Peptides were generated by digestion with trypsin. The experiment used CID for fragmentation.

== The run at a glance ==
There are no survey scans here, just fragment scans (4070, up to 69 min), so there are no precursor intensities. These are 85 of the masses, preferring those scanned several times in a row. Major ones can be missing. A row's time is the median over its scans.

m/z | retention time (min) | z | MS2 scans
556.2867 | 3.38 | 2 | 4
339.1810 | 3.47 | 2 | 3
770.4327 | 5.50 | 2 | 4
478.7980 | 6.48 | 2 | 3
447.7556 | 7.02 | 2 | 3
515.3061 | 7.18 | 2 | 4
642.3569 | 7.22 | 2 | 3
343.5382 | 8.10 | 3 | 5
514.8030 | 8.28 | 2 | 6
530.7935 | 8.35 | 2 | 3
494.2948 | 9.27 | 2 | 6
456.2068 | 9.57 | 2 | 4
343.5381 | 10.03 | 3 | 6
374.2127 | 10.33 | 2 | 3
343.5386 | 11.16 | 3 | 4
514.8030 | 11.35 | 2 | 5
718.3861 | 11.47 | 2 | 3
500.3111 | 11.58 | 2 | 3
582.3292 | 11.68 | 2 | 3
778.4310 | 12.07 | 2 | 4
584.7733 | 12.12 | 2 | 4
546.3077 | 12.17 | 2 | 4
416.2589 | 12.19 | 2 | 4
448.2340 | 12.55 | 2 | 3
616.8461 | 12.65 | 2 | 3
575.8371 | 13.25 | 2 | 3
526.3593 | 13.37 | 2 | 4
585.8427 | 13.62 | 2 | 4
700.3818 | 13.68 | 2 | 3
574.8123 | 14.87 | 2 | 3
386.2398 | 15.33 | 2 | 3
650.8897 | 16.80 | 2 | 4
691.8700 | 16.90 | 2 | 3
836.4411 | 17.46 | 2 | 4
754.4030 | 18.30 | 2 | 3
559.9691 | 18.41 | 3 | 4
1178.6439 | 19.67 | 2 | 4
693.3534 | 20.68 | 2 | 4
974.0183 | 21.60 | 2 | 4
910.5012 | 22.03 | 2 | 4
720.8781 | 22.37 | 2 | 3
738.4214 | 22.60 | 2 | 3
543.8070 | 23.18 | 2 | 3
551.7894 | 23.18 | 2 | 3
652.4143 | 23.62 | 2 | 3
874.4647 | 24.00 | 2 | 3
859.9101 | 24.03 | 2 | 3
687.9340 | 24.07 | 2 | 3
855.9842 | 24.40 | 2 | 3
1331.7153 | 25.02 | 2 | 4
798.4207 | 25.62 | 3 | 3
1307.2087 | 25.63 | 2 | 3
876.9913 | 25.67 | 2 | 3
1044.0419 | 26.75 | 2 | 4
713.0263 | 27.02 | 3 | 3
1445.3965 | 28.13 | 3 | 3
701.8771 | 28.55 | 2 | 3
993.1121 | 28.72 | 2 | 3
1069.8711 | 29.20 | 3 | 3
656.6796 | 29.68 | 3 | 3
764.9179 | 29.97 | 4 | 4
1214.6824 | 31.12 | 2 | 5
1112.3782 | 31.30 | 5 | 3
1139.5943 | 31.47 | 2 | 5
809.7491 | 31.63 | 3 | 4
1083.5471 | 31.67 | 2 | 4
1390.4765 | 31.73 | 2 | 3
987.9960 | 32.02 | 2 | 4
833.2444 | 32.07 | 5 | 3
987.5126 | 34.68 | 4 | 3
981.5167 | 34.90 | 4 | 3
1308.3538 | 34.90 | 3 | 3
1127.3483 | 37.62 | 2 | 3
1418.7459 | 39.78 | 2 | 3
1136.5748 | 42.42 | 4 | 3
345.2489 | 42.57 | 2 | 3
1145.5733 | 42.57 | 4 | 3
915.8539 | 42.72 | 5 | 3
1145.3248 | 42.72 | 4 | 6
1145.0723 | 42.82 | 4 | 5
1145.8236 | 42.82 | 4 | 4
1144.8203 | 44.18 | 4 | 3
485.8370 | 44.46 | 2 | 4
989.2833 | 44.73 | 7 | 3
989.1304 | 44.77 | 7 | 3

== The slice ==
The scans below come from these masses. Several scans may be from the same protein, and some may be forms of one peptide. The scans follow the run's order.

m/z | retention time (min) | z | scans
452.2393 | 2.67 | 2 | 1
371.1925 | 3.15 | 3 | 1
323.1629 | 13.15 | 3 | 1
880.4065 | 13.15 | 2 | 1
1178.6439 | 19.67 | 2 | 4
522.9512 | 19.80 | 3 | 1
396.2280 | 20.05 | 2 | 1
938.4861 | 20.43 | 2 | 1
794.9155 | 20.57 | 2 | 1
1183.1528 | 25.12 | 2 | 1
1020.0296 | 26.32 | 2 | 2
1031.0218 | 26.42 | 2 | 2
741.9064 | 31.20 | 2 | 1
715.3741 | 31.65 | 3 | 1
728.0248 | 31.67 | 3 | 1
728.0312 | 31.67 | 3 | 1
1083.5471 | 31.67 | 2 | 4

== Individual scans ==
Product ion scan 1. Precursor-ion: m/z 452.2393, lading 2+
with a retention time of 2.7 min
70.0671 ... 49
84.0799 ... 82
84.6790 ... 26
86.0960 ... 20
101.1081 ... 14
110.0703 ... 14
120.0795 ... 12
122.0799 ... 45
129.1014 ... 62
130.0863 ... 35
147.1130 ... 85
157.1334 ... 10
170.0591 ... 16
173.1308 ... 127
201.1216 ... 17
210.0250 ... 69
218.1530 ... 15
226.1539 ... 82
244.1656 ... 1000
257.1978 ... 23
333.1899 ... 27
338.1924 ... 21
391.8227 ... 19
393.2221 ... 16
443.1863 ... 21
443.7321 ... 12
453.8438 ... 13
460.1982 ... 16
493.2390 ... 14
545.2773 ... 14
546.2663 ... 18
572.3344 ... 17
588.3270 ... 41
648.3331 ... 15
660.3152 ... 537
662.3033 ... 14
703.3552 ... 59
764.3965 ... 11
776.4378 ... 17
Best candidate: SIGMRDPK, probability 95%
Fragment assignments: y2 244.1656 | b6 660.3152 | a2 173.1308 | y1 147.1130 | imm. K-NH3 84.0799 | y2-H2O 226.1539 | y1-H2O 129.1014 | y6 703.3552 | imm. P 70.0671 | y1-NH3 130.0863 | imm. L/I 86.0960 | b2 201.1216 | internal GMRD 460.1982 | imm. K 101.1081 | precursor-NH3(2+) 443.7321

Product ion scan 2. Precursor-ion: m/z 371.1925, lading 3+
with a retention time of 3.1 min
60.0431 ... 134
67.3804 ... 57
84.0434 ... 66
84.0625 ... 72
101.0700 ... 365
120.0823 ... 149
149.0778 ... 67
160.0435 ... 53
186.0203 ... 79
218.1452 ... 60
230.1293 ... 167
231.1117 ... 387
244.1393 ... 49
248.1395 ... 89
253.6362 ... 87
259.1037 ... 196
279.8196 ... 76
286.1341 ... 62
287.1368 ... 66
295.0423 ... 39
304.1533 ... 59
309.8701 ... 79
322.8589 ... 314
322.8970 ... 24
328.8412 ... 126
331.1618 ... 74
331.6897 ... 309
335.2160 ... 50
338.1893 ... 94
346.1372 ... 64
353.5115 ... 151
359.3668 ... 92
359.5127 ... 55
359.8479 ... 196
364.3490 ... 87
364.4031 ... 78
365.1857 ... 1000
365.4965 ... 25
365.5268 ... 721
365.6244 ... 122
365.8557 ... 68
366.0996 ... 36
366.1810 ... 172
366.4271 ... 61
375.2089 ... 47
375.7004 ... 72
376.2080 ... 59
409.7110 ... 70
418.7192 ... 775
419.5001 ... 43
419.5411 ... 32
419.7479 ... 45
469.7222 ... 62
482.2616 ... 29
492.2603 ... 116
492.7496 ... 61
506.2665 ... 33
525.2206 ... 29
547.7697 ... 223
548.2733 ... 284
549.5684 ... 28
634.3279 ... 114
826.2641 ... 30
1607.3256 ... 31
Best candidate: QFSSRPAYR, probability 98%
Fragment assignments: precursor-H2O(3+) 365.1857 | y7(2+) 418.7192 | a1 101.0700 | y5(2+) 331.6897 | b2-NH3 259.1037 | imm. F 120.0823 | imm. S 60.0431 | y8(2+) 492.2603 | a2 248.1395 | y4(2+) 253.6362 | y7-H2O(2+) 409.7110 | imm. Q-NH3 84.0434 | b3-NH3 346.1372 | y6(2+) 375.2089 | y4 506.2665

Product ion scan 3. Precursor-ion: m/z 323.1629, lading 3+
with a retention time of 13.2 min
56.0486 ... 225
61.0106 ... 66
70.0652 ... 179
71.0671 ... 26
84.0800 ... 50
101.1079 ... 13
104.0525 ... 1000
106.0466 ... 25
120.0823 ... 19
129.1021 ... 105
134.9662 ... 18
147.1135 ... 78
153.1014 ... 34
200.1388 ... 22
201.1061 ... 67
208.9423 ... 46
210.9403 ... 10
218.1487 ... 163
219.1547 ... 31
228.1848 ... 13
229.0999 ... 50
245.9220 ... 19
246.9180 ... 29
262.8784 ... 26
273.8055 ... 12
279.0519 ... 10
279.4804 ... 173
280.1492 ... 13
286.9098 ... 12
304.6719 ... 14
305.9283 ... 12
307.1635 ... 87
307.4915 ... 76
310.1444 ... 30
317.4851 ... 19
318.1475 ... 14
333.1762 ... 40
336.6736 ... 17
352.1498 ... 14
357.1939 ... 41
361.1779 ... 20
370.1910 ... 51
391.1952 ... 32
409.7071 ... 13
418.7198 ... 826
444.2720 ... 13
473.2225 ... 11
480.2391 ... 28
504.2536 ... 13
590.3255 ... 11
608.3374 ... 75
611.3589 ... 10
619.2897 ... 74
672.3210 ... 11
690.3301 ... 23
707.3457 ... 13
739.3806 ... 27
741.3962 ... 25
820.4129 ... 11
Best candidate: MPMKFDAK, probability 99%
Fragment assignments: imm. M 104.0525 | y7(2+) 418.7198 | imm. P 70.0652 | y7(3+) 279.4804 | y2 218.1487 | y1-H2O 129.1021 | y1 147.1135 | y5 608.3374 | internal PMKFD 619.2897 | a2 201.1061 | y6(2+) 370.1910 | b2 229.0999 | imm. K-NH3 84.0800 | internal PMK 357.1939 | y3 333.1762 | internal KFD 391.1952 | y2 M+1 219.1547 | y4 480.2391 | y6 739.3806 | imm. P M+1 71.0671 | internal PMKFDA 690.3301 | y2-H2O 200.1388 | precursor-NH3(3+) 317.4851 | imm. F 120.0823 | y5(2+) 304.6719 | imm. K 101.1079 | y7-H2O(2+) 409.7071 | y5-H2O 590.3255

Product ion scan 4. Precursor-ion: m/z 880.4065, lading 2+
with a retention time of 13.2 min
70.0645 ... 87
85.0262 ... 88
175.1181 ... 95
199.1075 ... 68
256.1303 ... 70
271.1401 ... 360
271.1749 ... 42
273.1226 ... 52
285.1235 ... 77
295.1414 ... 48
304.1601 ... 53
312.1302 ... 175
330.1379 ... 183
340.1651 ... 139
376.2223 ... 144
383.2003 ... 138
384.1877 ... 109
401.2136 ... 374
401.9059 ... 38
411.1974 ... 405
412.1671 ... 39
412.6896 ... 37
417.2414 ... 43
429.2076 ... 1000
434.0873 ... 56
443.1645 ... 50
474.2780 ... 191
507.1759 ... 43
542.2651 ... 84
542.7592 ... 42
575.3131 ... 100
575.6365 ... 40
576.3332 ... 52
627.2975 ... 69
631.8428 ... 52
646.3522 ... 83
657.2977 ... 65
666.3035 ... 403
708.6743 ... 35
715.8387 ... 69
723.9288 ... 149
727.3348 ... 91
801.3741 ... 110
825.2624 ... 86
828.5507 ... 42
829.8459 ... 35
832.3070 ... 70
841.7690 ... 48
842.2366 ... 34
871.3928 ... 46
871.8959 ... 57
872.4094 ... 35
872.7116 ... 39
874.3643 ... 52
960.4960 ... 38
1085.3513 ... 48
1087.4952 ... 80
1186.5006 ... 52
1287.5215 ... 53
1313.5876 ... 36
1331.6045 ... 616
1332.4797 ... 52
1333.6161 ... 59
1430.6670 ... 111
Best candidate: ASGGGVPTDDEQATGLER, probability 99%
From: Cytochrome c oxidase subunit 5B, mitochondrial (ANKRD23, A0A3Q2HIK9)
Fragment assignments: b6 429.2076 | y12 1331.6045 | b6-H2O 411.1974 | y12(2+) 666.3035 | a6 401.2136 | internal GGGV 271.1401 | b5 330.1379 | b5-H2O 312.1302 | y13 1430.6670 | y16(2+) 801.3741 | y5 575.3131 | y1 175.1181 | imm. P 70.0645 | y6 646.3522 | y13(2+) 715.8387 | internal PT 199.1075 | y12-H2O(2+) 657.2977 | precursor-NH3(2+) 871.8959 | y2 304.1601 | b4 273.1226 | precursor-H2O(2+) 871.3928 | y3 417.2414 | y12-H2O 1313.5876

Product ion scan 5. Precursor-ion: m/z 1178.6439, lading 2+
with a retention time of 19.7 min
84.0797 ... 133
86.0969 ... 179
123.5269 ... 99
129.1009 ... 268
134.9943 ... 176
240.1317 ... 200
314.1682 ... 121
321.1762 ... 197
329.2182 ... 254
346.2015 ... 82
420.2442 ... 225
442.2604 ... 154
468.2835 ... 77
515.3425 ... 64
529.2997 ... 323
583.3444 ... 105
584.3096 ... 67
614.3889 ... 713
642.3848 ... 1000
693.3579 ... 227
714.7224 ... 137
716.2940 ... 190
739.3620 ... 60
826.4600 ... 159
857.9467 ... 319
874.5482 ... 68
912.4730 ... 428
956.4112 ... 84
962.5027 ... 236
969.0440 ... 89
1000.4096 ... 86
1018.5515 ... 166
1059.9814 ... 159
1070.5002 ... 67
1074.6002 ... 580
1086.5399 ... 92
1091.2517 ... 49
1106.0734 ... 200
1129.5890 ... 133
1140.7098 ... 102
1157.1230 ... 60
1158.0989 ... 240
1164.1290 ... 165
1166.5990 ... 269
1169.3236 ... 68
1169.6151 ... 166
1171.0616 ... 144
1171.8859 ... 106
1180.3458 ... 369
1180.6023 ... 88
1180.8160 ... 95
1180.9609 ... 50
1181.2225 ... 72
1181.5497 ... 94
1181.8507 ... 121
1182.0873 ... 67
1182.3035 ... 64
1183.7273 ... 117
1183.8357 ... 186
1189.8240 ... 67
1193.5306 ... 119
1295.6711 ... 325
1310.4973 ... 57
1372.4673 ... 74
Best candidate: SIKAEIPPC(cam)KEETNLIIVSSK, probability 90%
Fragment assignments: b6 642.3848 | a6 614.3889 | b16(2+) 912.4730 | b5 529.2997 | y15(2+) 857.9467 | y1-H2O 129.1009 | b3 329.2182 | y4 420.2442 | y3 321.1762 | imm. L/I 86.0969 | b18(2+) 1018.5515 | precursor-H2O(2+) 1169.6151 | imm. K-NH3 84.0797 | internal AEI 314.1682

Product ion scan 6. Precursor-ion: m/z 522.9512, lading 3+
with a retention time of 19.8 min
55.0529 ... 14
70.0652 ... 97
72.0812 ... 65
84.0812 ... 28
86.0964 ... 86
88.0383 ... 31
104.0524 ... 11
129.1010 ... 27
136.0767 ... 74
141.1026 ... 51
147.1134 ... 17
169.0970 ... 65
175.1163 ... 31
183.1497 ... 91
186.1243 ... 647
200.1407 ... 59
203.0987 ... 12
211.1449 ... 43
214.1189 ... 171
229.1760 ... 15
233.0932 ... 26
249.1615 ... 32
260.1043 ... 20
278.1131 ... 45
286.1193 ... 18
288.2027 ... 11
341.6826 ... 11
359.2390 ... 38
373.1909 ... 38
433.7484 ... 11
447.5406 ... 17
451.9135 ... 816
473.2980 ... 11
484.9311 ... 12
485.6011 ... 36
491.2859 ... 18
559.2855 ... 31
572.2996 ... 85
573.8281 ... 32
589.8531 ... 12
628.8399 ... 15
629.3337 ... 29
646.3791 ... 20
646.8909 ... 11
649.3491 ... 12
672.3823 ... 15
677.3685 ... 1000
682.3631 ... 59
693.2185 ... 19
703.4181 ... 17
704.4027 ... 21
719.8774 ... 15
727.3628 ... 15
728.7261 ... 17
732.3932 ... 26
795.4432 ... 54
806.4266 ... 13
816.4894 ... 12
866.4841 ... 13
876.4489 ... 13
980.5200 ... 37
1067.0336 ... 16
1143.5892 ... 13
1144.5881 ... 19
Best candidate: NVPLYNAIGEHALR, probability 99%
Fragment assignments: y12(2+) 677.3685 | y12(3+) 451.9135 | a2 186.1243 | b2 214.1189 | imm. P 70.0652 | internal PL-CO 183.1497 | imm. L/I 86.0964 | y10(2+) 572.2996 | imm. Y 136.0767 | imm. V 72.0812 | y6 682.3631 | y7 795.4432 | internal YN 278.1131 | internal PL 211.1449 | y3 359.2390 | y9 980.5200 | y1 175.1163 | internal PLYNA 559.2855 | y11(2+) 628.8399 | y8 866.4841 | y10 1143.5892 | y2 288.2027 | y8(2+) 433.7484 | y6(2+) 341.6826

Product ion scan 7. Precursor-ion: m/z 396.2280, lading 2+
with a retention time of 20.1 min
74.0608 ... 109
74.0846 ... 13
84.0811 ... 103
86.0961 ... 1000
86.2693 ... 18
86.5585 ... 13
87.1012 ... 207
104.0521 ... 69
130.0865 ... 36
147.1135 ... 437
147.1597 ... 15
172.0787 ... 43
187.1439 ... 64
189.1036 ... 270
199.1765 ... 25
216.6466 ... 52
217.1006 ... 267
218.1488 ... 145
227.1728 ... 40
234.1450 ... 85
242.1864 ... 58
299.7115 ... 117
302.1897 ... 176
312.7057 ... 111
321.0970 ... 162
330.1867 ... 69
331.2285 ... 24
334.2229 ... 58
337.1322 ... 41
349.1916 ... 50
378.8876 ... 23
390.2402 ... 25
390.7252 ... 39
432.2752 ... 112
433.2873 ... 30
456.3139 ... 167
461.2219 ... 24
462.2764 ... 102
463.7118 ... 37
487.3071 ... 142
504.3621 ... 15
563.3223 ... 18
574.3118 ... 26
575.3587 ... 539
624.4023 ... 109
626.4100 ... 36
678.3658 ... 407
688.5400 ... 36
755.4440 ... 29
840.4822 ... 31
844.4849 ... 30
Best candidate: LCLIMAK, probability 99%
From: a variant or close relative of A-kinase anchoring protein 4 (AKAP4, F6Y5Z4)
Fragment assignments: imm. L/I 86.0961 | y5 575.3587 | y1 147.1135 | y6 678.3658 | a2 189.1036 | b2 217.1006 | a3 302.1897 | y2 218.1488 | imm. K-NH3 84.0811 | y4 462.2764 | b3 330.1867 | imm. M 104.0521 | y3 349.1916 | y1-NH3 130.0865 | b5 574.3118

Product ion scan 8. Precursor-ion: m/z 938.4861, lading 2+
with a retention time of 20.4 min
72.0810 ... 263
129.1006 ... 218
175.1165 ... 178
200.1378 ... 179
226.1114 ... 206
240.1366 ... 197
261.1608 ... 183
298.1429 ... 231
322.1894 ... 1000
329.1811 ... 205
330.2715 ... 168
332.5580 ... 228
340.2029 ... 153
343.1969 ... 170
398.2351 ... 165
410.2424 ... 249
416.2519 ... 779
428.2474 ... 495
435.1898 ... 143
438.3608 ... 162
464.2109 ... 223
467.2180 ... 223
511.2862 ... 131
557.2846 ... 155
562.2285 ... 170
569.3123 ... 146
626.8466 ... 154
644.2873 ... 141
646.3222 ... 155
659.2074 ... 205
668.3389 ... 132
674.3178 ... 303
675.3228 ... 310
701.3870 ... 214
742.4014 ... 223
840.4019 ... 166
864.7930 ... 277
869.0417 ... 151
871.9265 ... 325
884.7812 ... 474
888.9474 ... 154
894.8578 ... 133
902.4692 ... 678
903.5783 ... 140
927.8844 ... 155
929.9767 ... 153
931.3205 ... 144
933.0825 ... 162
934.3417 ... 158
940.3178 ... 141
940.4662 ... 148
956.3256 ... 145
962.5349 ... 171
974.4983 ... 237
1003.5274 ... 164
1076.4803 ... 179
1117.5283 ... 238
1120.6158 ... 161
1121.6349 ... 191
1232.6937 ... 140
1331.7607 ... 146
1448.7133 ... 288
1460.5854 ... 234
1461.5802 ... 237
Best candidate: AAVSVEGKMTPPLTGDFR, probability 90%
Fragment assignments: y2 322.1894 | y8 902.4692 | b5 428.2474 | y13 1448.7133 | imm. V 72.0810 | b5-H2O 410.2424 | y10-NH3 1117.5283 | b10 974.4983 | b8 742.4014 | b4 329.1811 | y1 175.1165 | y9 1003.5274 | b6 557.2846 | precursor-NH3(2+) 929.9767

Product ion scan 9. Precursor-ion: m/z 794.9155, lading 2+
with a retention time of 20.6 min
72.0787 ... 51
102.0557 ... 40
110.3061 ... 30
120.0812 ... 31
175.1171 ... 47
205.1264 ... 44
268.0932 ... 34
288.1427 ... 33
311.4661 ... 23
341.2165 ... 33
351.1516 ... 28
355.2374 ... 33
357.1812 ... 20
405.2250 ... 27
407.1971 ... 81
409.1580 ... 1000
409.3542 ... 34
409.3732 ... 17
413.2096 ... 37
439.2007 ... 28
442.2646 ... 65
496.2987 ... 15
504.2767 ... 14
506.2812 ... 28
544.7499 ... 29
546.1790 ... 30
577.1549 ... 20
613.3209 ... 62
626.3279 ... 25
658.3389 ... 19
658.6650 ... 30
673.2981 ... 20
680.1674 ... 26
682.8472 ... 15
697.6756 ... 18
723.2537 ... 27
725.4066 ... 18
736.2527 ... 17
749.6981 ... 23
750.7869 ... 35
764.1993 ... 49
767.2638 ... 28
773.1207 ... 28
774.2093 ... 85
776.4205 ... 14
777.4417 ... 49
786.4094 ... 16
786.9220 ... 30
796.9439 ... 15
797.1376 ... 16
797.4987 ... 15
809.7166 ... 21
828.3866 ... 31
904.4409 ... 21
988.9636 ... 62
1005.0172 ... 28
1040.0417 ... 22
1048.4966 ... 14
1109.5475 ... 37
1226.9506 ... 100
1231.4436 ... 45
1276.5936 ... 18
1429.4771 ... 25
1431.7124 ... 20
Best candidate: unknown

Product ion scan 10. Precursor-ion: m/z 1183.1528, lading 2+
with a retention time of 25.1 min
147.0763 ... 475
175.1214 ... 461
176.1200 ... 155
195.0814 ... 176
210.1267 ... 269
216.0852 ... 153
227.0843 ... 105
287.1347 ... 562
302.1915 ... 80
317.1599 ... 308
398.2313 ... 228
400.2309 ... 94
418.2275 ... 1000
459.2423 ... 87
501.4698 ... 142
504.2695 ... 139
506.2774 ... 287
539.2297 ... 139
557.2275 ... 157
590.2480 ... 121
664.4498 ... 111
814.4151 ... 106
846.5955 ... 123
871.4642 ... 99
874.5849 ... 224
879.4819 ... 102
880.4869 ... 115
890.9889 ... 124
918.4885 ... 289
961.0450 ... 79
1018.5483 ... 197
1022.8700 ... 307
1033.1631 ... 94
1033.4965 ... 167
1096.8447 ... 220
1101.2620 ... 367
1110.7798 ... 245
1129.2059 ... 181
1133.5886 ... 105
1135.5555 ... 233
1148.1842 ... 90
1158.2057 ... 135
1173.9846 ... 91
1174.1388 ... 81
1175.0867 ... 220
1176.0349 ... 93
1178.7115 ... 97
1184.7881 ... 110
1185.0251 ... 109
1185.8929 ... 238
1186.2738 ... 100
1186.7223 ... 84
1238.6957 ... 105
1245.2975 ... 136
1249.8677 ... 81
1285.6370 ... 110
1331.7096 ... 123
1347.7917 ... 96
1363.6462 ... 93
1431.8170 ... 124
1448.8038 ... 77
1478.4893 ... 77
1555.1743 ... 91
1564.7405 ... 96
Best candidate: AIRLPLPLPSSSDTPTSTLPSSK, probability 90%
Fragment assignments: y4 418.2275 | b8 874.5849 | y10 1018.5483 | a8 846.5955 | b6 664.4498 | y11 1133.5886 | precursor-H2O(2+) 1174.1388 | b14 1448.8038

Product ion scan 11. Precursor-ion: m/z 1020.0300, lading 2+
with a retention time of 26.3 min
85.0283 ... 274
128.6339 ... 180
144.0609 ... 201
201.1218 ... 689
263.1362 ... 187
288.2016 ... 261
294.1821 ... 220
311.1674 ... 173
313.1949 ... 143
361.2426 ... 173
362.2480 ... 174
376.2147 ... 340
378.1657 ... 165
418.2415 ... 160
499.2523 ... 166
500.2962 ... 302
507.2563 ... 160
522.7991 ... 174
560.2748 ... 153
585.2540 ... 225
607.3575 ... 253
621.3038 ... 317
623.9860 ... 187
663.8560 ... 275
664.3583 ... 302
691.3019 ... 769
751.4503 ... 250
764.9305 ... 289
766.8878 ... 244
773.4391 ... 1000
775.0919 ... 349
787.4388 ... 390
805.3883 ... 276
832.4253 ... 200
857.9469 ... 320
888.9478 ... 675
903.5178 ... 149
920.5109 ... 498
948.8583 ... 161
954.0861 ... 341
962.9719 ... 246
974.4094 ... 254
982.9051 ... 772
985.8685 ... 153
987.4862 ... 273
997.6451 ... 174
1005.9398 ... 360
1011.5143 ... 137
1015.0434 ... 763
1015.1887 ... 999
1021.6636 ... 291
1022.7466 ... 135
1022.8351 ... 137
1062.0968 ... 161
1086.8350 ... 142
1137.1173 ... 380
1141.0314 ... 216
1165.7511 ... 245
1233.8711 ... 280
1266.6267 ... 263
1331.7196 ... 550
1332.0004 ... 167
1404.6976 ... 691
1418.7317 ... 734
Best candidate: VYLMNSPNTVFPSDIITK, probability 99%
Fragment assignments: y7 773.4391 | b6-NH3 691.3019 | y13 1418.7317 | y16(2+) 888.9478 | y12 1331.7196 | y8 920.5109 | b5 621.3038 | b7 805.3883 | b11 1266.6267 | y14(2+) 766.8878 | y15(2+) 832.4253 | b2 263.1362 | y3 361.2426 | b4 507.2563 | precursor-NH3(2+) 1011.5143

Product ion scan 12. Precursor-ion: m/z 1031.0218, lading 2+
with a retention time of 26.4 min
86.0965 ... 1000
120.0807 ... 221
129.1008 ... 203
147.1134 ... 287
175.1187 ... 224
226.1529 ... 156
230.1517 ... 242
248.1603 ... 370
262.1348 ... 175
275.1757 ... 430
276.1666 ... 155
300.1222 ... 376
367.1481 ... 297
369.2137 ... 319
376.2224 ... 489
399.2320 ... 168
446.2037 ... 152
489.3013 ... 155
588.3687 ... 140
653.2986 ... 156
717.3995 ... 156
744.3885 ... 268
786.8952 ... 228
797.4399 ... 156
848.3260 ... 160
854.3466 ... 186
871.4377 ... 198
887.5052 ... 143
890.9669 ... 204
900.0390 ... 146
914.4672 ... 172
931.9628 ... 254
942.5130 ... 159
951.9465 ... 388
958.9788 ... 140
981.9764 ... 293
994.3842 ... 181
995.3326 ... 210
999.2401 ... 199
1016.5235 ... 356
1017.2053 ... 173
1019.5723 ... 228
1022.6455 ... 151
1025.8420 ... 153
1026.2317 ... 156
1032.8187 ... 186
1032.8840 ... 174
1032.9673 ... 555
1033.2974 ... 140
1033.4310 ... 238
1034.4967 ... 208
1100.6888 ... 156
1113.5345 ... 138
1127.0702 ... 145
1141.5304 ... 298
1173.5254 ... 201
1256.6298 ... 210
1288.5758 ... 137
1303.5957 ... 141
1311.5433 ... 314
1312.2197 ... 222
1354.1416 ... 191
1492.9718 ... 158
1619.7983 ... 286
Best candidate: none found

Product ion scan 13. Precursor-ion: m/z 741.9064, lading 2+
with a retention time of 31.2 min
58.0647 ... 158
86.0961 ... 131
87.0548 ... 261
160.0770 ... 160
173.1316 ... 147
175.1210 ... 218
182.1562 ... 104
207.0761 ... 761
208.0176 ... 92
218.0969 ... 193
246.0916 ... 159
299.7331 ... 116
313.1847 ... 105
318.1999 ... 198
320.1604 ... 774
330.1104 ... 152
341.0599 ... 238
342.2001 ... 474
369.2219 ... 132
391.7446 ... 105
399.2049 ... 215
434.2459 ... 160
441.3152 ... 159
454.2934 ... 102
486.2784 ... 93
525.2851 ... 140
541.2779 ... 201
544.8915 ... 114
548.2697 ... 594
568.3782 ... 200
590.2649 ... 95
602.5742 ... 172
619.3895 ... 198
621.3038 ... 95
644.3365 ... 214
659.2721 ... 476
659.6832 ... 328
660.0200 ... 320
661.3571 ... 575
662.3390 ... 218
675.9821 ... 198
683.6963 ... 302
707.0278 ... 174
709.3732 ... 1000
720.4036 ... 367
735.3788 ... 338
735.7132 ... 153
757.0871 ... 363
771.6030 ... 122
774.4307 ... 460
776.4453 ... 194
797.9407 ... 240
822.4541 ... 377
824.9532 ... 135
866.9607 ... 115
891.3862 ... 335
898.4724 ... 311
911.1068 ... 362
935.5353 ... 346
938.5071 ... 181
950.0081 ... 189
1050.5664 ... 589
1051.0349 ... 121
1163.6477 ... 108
Best candidate: (carb)-YLLDLLPAAASHR, probability 90%
Fragment assignments: y7 709.3732 | b2 320.1604 | b1 207.0761 | b4 548.2697 | y10 1050.5664 | b5 661.3571 | internal LLD 342.2001 | b6 774.4307 | y8 822.4541 | y9 935.5353 | y1 175.1210 | y3 399.2049 | y5 541.2779 | imm. L/I 86.0961 | y11 1163.6477

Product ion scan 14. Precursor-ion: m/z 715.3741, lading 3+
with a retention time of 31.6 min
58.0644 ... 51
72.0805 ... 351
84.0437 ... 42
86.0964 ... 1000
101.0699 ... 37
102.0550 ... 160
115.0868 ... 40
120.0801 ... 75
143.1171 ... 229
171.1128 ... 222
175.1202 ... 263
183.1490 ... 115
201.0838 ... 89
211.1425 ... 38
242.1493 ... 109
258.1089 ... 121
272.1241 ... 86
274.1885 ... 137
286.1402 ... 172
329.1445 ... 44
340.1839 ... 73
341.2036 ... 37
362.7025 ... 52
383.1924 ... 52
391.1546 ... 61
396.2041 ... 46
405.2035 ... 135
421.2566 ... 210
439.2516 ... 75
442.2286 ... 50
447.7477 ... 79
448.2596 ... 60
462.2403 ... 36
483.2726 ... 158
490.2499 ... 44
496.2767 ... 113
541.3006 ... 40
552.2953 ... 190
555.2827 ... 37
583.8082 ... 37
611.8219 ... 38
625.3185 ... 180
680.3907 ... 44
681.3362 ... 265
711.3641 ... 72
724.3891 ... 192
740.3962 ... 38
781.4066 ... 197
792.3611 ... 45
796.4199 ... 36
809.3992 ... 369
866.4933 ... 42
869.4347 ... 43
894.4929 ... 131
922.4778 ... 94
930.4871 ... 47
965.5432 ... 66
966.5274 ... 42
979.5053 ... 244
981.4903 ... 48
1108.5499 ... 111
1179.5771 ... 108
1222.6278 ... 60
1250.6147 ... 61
Best candidate: VADPIEVGIAAEGLQEMFVR, probability 99%
Fragment assignments: imm. L/I 86.0964 | y6 809.3992 | imm. V 72.0805 | y5 681.3362 | y1 175.1202 | y8 979.5053 | a2 143.1171 | b2 171.1128 | y3 421.2566 | b8 781.4066 | b7 724.3891 | y4 552.2953 | b6 625.3185 | b3 286.1402 | imm. E 102.0550 | y2 274.1885 | y6(2+) 405.2035 | b9 894.4929 | internal QE 258.1089 | internal PI-CO 183.1490 | b5 496.2767 | y9 1108.5499 | internal LQ 242.1493 | y10 1179.5771 | y7 922.4778 | internal AAE 272.1241 | imm. F 120.0801 | internal PIEV 439.2516 | internal PIE 340.1839 | b10 965.5432 | y11 1250.6147 | b13 1222.6278 | b4 383.1924 | y6-H2O(2+) 396.2041 | y6-NH3 792.3611 | internal AAEG 329.1445 | y8(2+) 490.2499 | imm. E-H2O 84.0437 | a9 866.4933 | internal PI 211.1425 | imm. Q 101.0699

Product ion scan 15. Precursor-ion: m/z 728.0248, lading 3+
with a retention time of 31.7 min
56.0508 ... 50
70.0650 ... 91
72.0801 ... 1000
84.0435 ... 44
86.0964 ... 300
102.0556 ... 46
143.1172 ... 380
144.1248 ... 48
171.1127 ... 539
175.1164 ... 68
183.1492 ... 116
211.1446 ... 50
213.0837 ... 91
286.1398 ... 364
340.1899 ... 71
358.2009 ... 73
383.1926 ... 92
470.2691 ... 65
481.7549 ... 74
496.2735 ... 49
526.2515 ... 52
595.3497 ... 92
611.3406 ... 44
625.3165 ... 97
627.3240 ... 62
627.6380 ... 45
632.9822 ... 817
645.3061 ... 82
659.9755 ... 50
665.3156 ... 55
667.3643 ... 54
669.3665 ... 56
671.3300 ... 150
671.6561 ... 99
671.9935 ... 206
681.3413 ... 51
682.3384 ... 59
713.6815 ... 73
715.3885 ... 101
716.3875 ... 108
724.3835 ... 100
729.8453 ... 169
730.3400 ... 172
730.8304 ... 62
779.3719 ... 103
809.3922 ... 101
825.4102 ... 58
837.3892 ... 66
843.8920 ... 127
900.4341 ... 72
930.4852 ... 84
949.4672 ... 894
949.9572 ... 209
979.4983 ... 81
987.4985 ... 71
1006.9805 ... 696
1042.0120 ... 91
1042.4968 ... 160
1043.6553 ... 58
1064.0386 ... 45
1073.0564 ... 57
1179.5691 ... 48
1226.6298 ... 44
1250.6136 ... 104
Best candidate: none found

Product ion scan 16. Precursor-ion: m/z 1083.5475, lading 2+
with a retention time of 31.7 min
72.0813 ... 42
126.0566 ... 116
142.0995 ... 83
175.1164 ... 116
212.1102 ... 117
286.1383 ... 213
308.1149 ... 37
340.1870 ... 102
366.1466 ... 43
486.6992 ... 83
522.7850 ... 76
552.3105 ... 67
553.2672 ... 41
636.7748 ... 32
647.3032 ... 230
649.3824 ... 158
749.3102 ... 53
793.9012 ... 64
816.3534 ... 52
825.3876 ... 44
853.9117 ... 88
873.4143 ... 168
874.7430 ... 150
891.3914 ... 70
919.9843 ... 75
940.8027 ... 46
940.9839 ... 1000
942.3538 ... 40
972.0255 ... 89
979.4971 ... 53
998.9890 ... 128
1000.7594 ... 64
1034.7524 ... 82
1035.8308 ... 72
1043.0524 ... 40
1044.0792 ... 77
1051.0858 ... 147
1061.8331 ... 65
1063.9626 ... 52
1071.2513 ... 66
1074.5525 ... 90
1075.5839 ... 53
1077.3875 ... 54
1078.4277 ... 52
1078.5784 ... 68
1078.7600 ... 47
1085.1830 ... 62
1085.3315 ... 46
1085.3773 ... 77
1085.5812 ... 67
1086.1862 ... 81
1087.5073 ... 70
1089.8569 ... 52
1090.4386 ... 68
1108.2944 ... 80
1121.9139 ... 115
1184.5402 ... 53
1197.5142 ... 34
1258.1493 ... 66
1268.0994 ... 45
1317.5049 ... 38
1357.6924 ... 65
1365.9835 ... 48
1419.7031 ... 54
Best candidate: no peptide assigned

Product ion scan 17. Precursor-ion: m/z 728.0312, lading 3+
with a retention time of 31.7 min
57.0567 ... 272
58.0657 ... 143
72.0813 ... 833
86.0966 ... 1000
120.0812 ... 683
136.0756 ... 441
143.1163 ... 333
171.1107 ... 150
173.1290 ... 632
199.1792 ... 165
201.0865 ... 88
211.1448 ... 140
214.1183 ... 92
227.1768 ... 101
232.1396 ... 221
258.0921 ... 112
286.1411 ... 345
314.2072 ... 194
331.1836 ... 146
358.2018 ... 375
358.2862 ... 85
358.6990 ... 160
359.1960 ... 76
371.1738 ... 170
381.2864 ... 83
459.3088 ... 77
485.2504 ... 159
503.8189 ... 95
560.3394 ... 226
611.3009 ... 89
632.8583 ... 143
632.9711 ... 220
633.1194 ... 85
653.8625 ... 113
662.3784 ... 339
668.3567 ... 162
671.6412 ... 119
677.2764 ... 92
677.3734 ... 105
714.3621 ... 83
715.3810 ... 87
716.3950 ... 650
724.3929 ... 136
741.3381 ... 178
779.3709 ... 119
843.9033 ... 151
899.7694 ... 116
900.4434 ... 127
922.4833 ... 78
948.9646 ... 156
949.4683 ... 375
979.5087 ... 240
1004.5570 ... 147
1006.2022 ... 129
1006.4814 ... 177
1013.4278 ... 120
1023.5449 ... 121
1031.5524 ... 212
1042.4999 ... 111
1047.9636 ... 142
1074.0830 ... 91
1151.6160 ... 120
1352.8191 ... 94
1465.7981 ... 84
Best candidate: VADPIEVGIAAEGLQEMFVR, carrying a potassium ion in place of a proton (+37.956 Da) at an undetermined site, probability 35%
Fragment assignments: imm. L/I 86.0966 | imm. V 72.0813 | imm. F 120.0812 | b3 286.1411 | a2 143.1163 | y8 979.5087 | y18(2+) 1006.4814 | y17(2+) 948.9646 | y15(2+) 843.9033 | b2 171.1107 | b7 724.3929 | y16(2+) 900.4434 | y14(2+) 779.3709 | y7 922.4833

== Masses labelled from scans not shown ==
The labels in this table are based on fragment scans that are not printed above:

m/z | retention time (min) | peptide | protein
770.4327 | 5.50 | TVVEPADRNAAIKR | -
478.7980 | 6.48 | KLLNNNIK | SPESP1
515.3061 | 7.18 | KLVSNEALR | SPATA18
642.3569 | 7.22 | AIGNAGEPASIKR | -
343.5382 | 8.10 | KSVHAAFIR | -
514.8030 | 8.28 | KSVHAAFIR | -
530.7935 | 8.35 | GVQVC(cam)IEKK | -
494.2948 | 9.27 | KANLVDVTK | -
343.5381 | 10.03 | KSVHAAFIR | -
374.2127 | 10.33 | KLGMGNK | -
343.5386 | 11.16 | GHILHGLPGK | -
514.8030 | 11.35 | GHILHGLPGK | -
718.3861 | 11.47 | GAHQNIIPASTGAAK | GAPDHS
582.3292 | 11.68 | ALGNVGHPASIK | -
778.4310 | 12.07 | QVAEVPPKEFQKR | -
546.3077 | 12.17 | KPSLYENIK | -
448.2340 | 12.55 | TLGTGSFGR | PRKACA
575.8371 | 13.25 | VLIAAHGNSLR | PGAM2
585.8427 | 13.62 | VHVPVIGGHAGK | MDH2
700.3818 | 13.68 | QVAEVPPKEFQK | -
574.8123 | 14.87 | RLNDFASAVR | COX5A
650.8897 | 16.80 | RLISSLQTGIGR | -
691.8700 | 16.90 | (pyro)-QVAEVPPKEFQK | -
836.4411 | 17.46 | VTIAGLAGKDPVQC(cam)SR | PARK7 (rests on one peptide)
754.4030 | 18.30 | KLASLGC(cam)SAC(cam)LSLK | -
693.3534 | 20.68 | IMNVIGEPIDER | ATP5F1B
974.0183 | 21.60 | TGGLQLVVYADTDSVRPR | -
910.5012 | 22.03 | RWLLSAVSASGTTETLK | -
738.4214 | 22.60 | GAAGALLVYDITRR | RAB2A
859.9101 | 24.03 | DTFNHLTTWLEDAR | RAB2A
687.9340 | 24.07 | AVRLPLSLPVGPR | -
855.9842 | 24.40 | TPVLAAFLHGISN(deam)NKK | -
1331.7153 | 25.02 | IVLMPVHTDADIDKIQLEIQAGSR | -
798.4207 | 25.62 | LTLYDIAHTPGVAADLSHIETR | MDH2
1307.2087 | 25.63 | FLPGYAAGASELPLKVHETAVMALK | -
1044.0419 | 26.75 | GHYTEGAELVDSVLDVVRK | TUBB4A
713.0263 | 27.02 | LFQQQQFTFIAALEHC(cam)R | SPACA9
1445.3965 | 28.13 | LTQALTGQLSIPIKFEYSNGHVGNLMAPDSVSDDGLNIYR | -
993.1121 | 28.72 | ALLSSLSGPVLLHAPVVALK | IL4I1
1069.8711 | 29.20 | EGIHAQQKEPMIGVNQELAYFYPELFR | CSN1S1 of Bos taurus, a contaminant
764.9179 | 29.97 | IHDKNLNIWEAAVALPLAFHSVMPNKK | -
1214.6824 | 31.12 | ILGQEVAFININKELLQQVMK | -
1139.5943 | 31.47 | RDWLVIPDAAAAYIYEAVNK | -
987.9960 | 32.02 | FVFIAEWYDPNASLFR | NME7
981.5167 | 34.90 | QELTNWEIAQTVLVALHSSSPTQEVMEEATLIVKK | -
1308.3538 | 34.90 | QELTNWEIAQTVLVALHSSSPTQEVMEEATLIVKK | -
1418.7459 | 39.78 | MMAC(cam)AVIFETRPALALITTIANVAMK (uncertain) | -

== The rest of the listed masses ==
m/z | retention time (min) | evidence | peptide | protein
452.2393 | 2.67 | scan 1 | SIGMRDPK | -
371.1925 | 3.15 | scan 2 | QFSSRPAYR | -
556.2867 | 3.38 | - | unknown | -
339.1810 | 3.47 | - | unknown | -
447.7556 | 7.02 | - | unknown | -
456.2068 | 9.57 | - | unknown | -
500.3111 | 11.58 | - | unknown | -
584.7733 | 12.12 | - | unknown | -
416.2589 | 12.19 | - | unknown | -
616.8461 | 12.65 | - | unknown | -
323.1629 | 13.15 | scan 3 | MPMKFDAK | -
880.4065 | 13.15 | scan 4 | ASGGGVPTDDEQATGLER | ANKRD23
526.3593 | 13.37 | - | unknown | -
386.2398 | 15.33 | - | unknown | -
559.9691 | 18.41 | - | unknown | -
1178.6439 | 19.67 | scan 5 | SIKAEIPPC(cam)KEETNLIIVSSK | -
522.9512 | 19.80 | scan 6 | NVPLYNAIGEHALR | -
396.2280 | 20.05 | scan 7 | LCLIMAK | a variant or close relative of AKAP4
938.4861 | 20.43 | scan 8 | AAVSVEGKMTPPLTGDFR | -
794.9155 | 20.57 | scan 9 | unknown | -
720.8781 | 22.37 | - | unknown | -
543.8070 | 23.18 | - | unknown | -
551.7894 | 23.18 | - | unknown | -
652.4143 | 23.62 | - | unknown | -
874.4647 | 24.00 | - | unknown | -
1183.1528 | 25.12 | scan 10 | AIRLPLPLPSSSDTPTSTLPSSK | -
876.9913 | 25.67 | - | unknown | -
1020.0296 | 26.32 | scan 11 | VYLMNSPNTVFPSDIITK | -
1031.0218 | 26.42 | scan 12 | unknown | -
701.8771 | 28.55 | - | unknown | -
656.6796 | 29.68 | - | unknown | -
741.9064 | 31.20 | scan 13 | (carb)-YLLDLLPAAASHR | -
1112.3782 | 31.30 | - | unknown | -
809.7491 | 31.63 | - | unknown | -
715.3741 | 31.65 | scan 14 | VADPIEVGIAAEGLQEMFVR | -
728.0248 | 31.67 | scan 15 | unknown | -
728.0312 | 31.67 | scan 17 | VADPIEVGIAAEGLQEMFVR, carrying a potassium ion in place of a proton (+37.956 Da) at an undetermined site (only a guess) | -
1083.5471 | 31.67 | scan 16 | unknown | -
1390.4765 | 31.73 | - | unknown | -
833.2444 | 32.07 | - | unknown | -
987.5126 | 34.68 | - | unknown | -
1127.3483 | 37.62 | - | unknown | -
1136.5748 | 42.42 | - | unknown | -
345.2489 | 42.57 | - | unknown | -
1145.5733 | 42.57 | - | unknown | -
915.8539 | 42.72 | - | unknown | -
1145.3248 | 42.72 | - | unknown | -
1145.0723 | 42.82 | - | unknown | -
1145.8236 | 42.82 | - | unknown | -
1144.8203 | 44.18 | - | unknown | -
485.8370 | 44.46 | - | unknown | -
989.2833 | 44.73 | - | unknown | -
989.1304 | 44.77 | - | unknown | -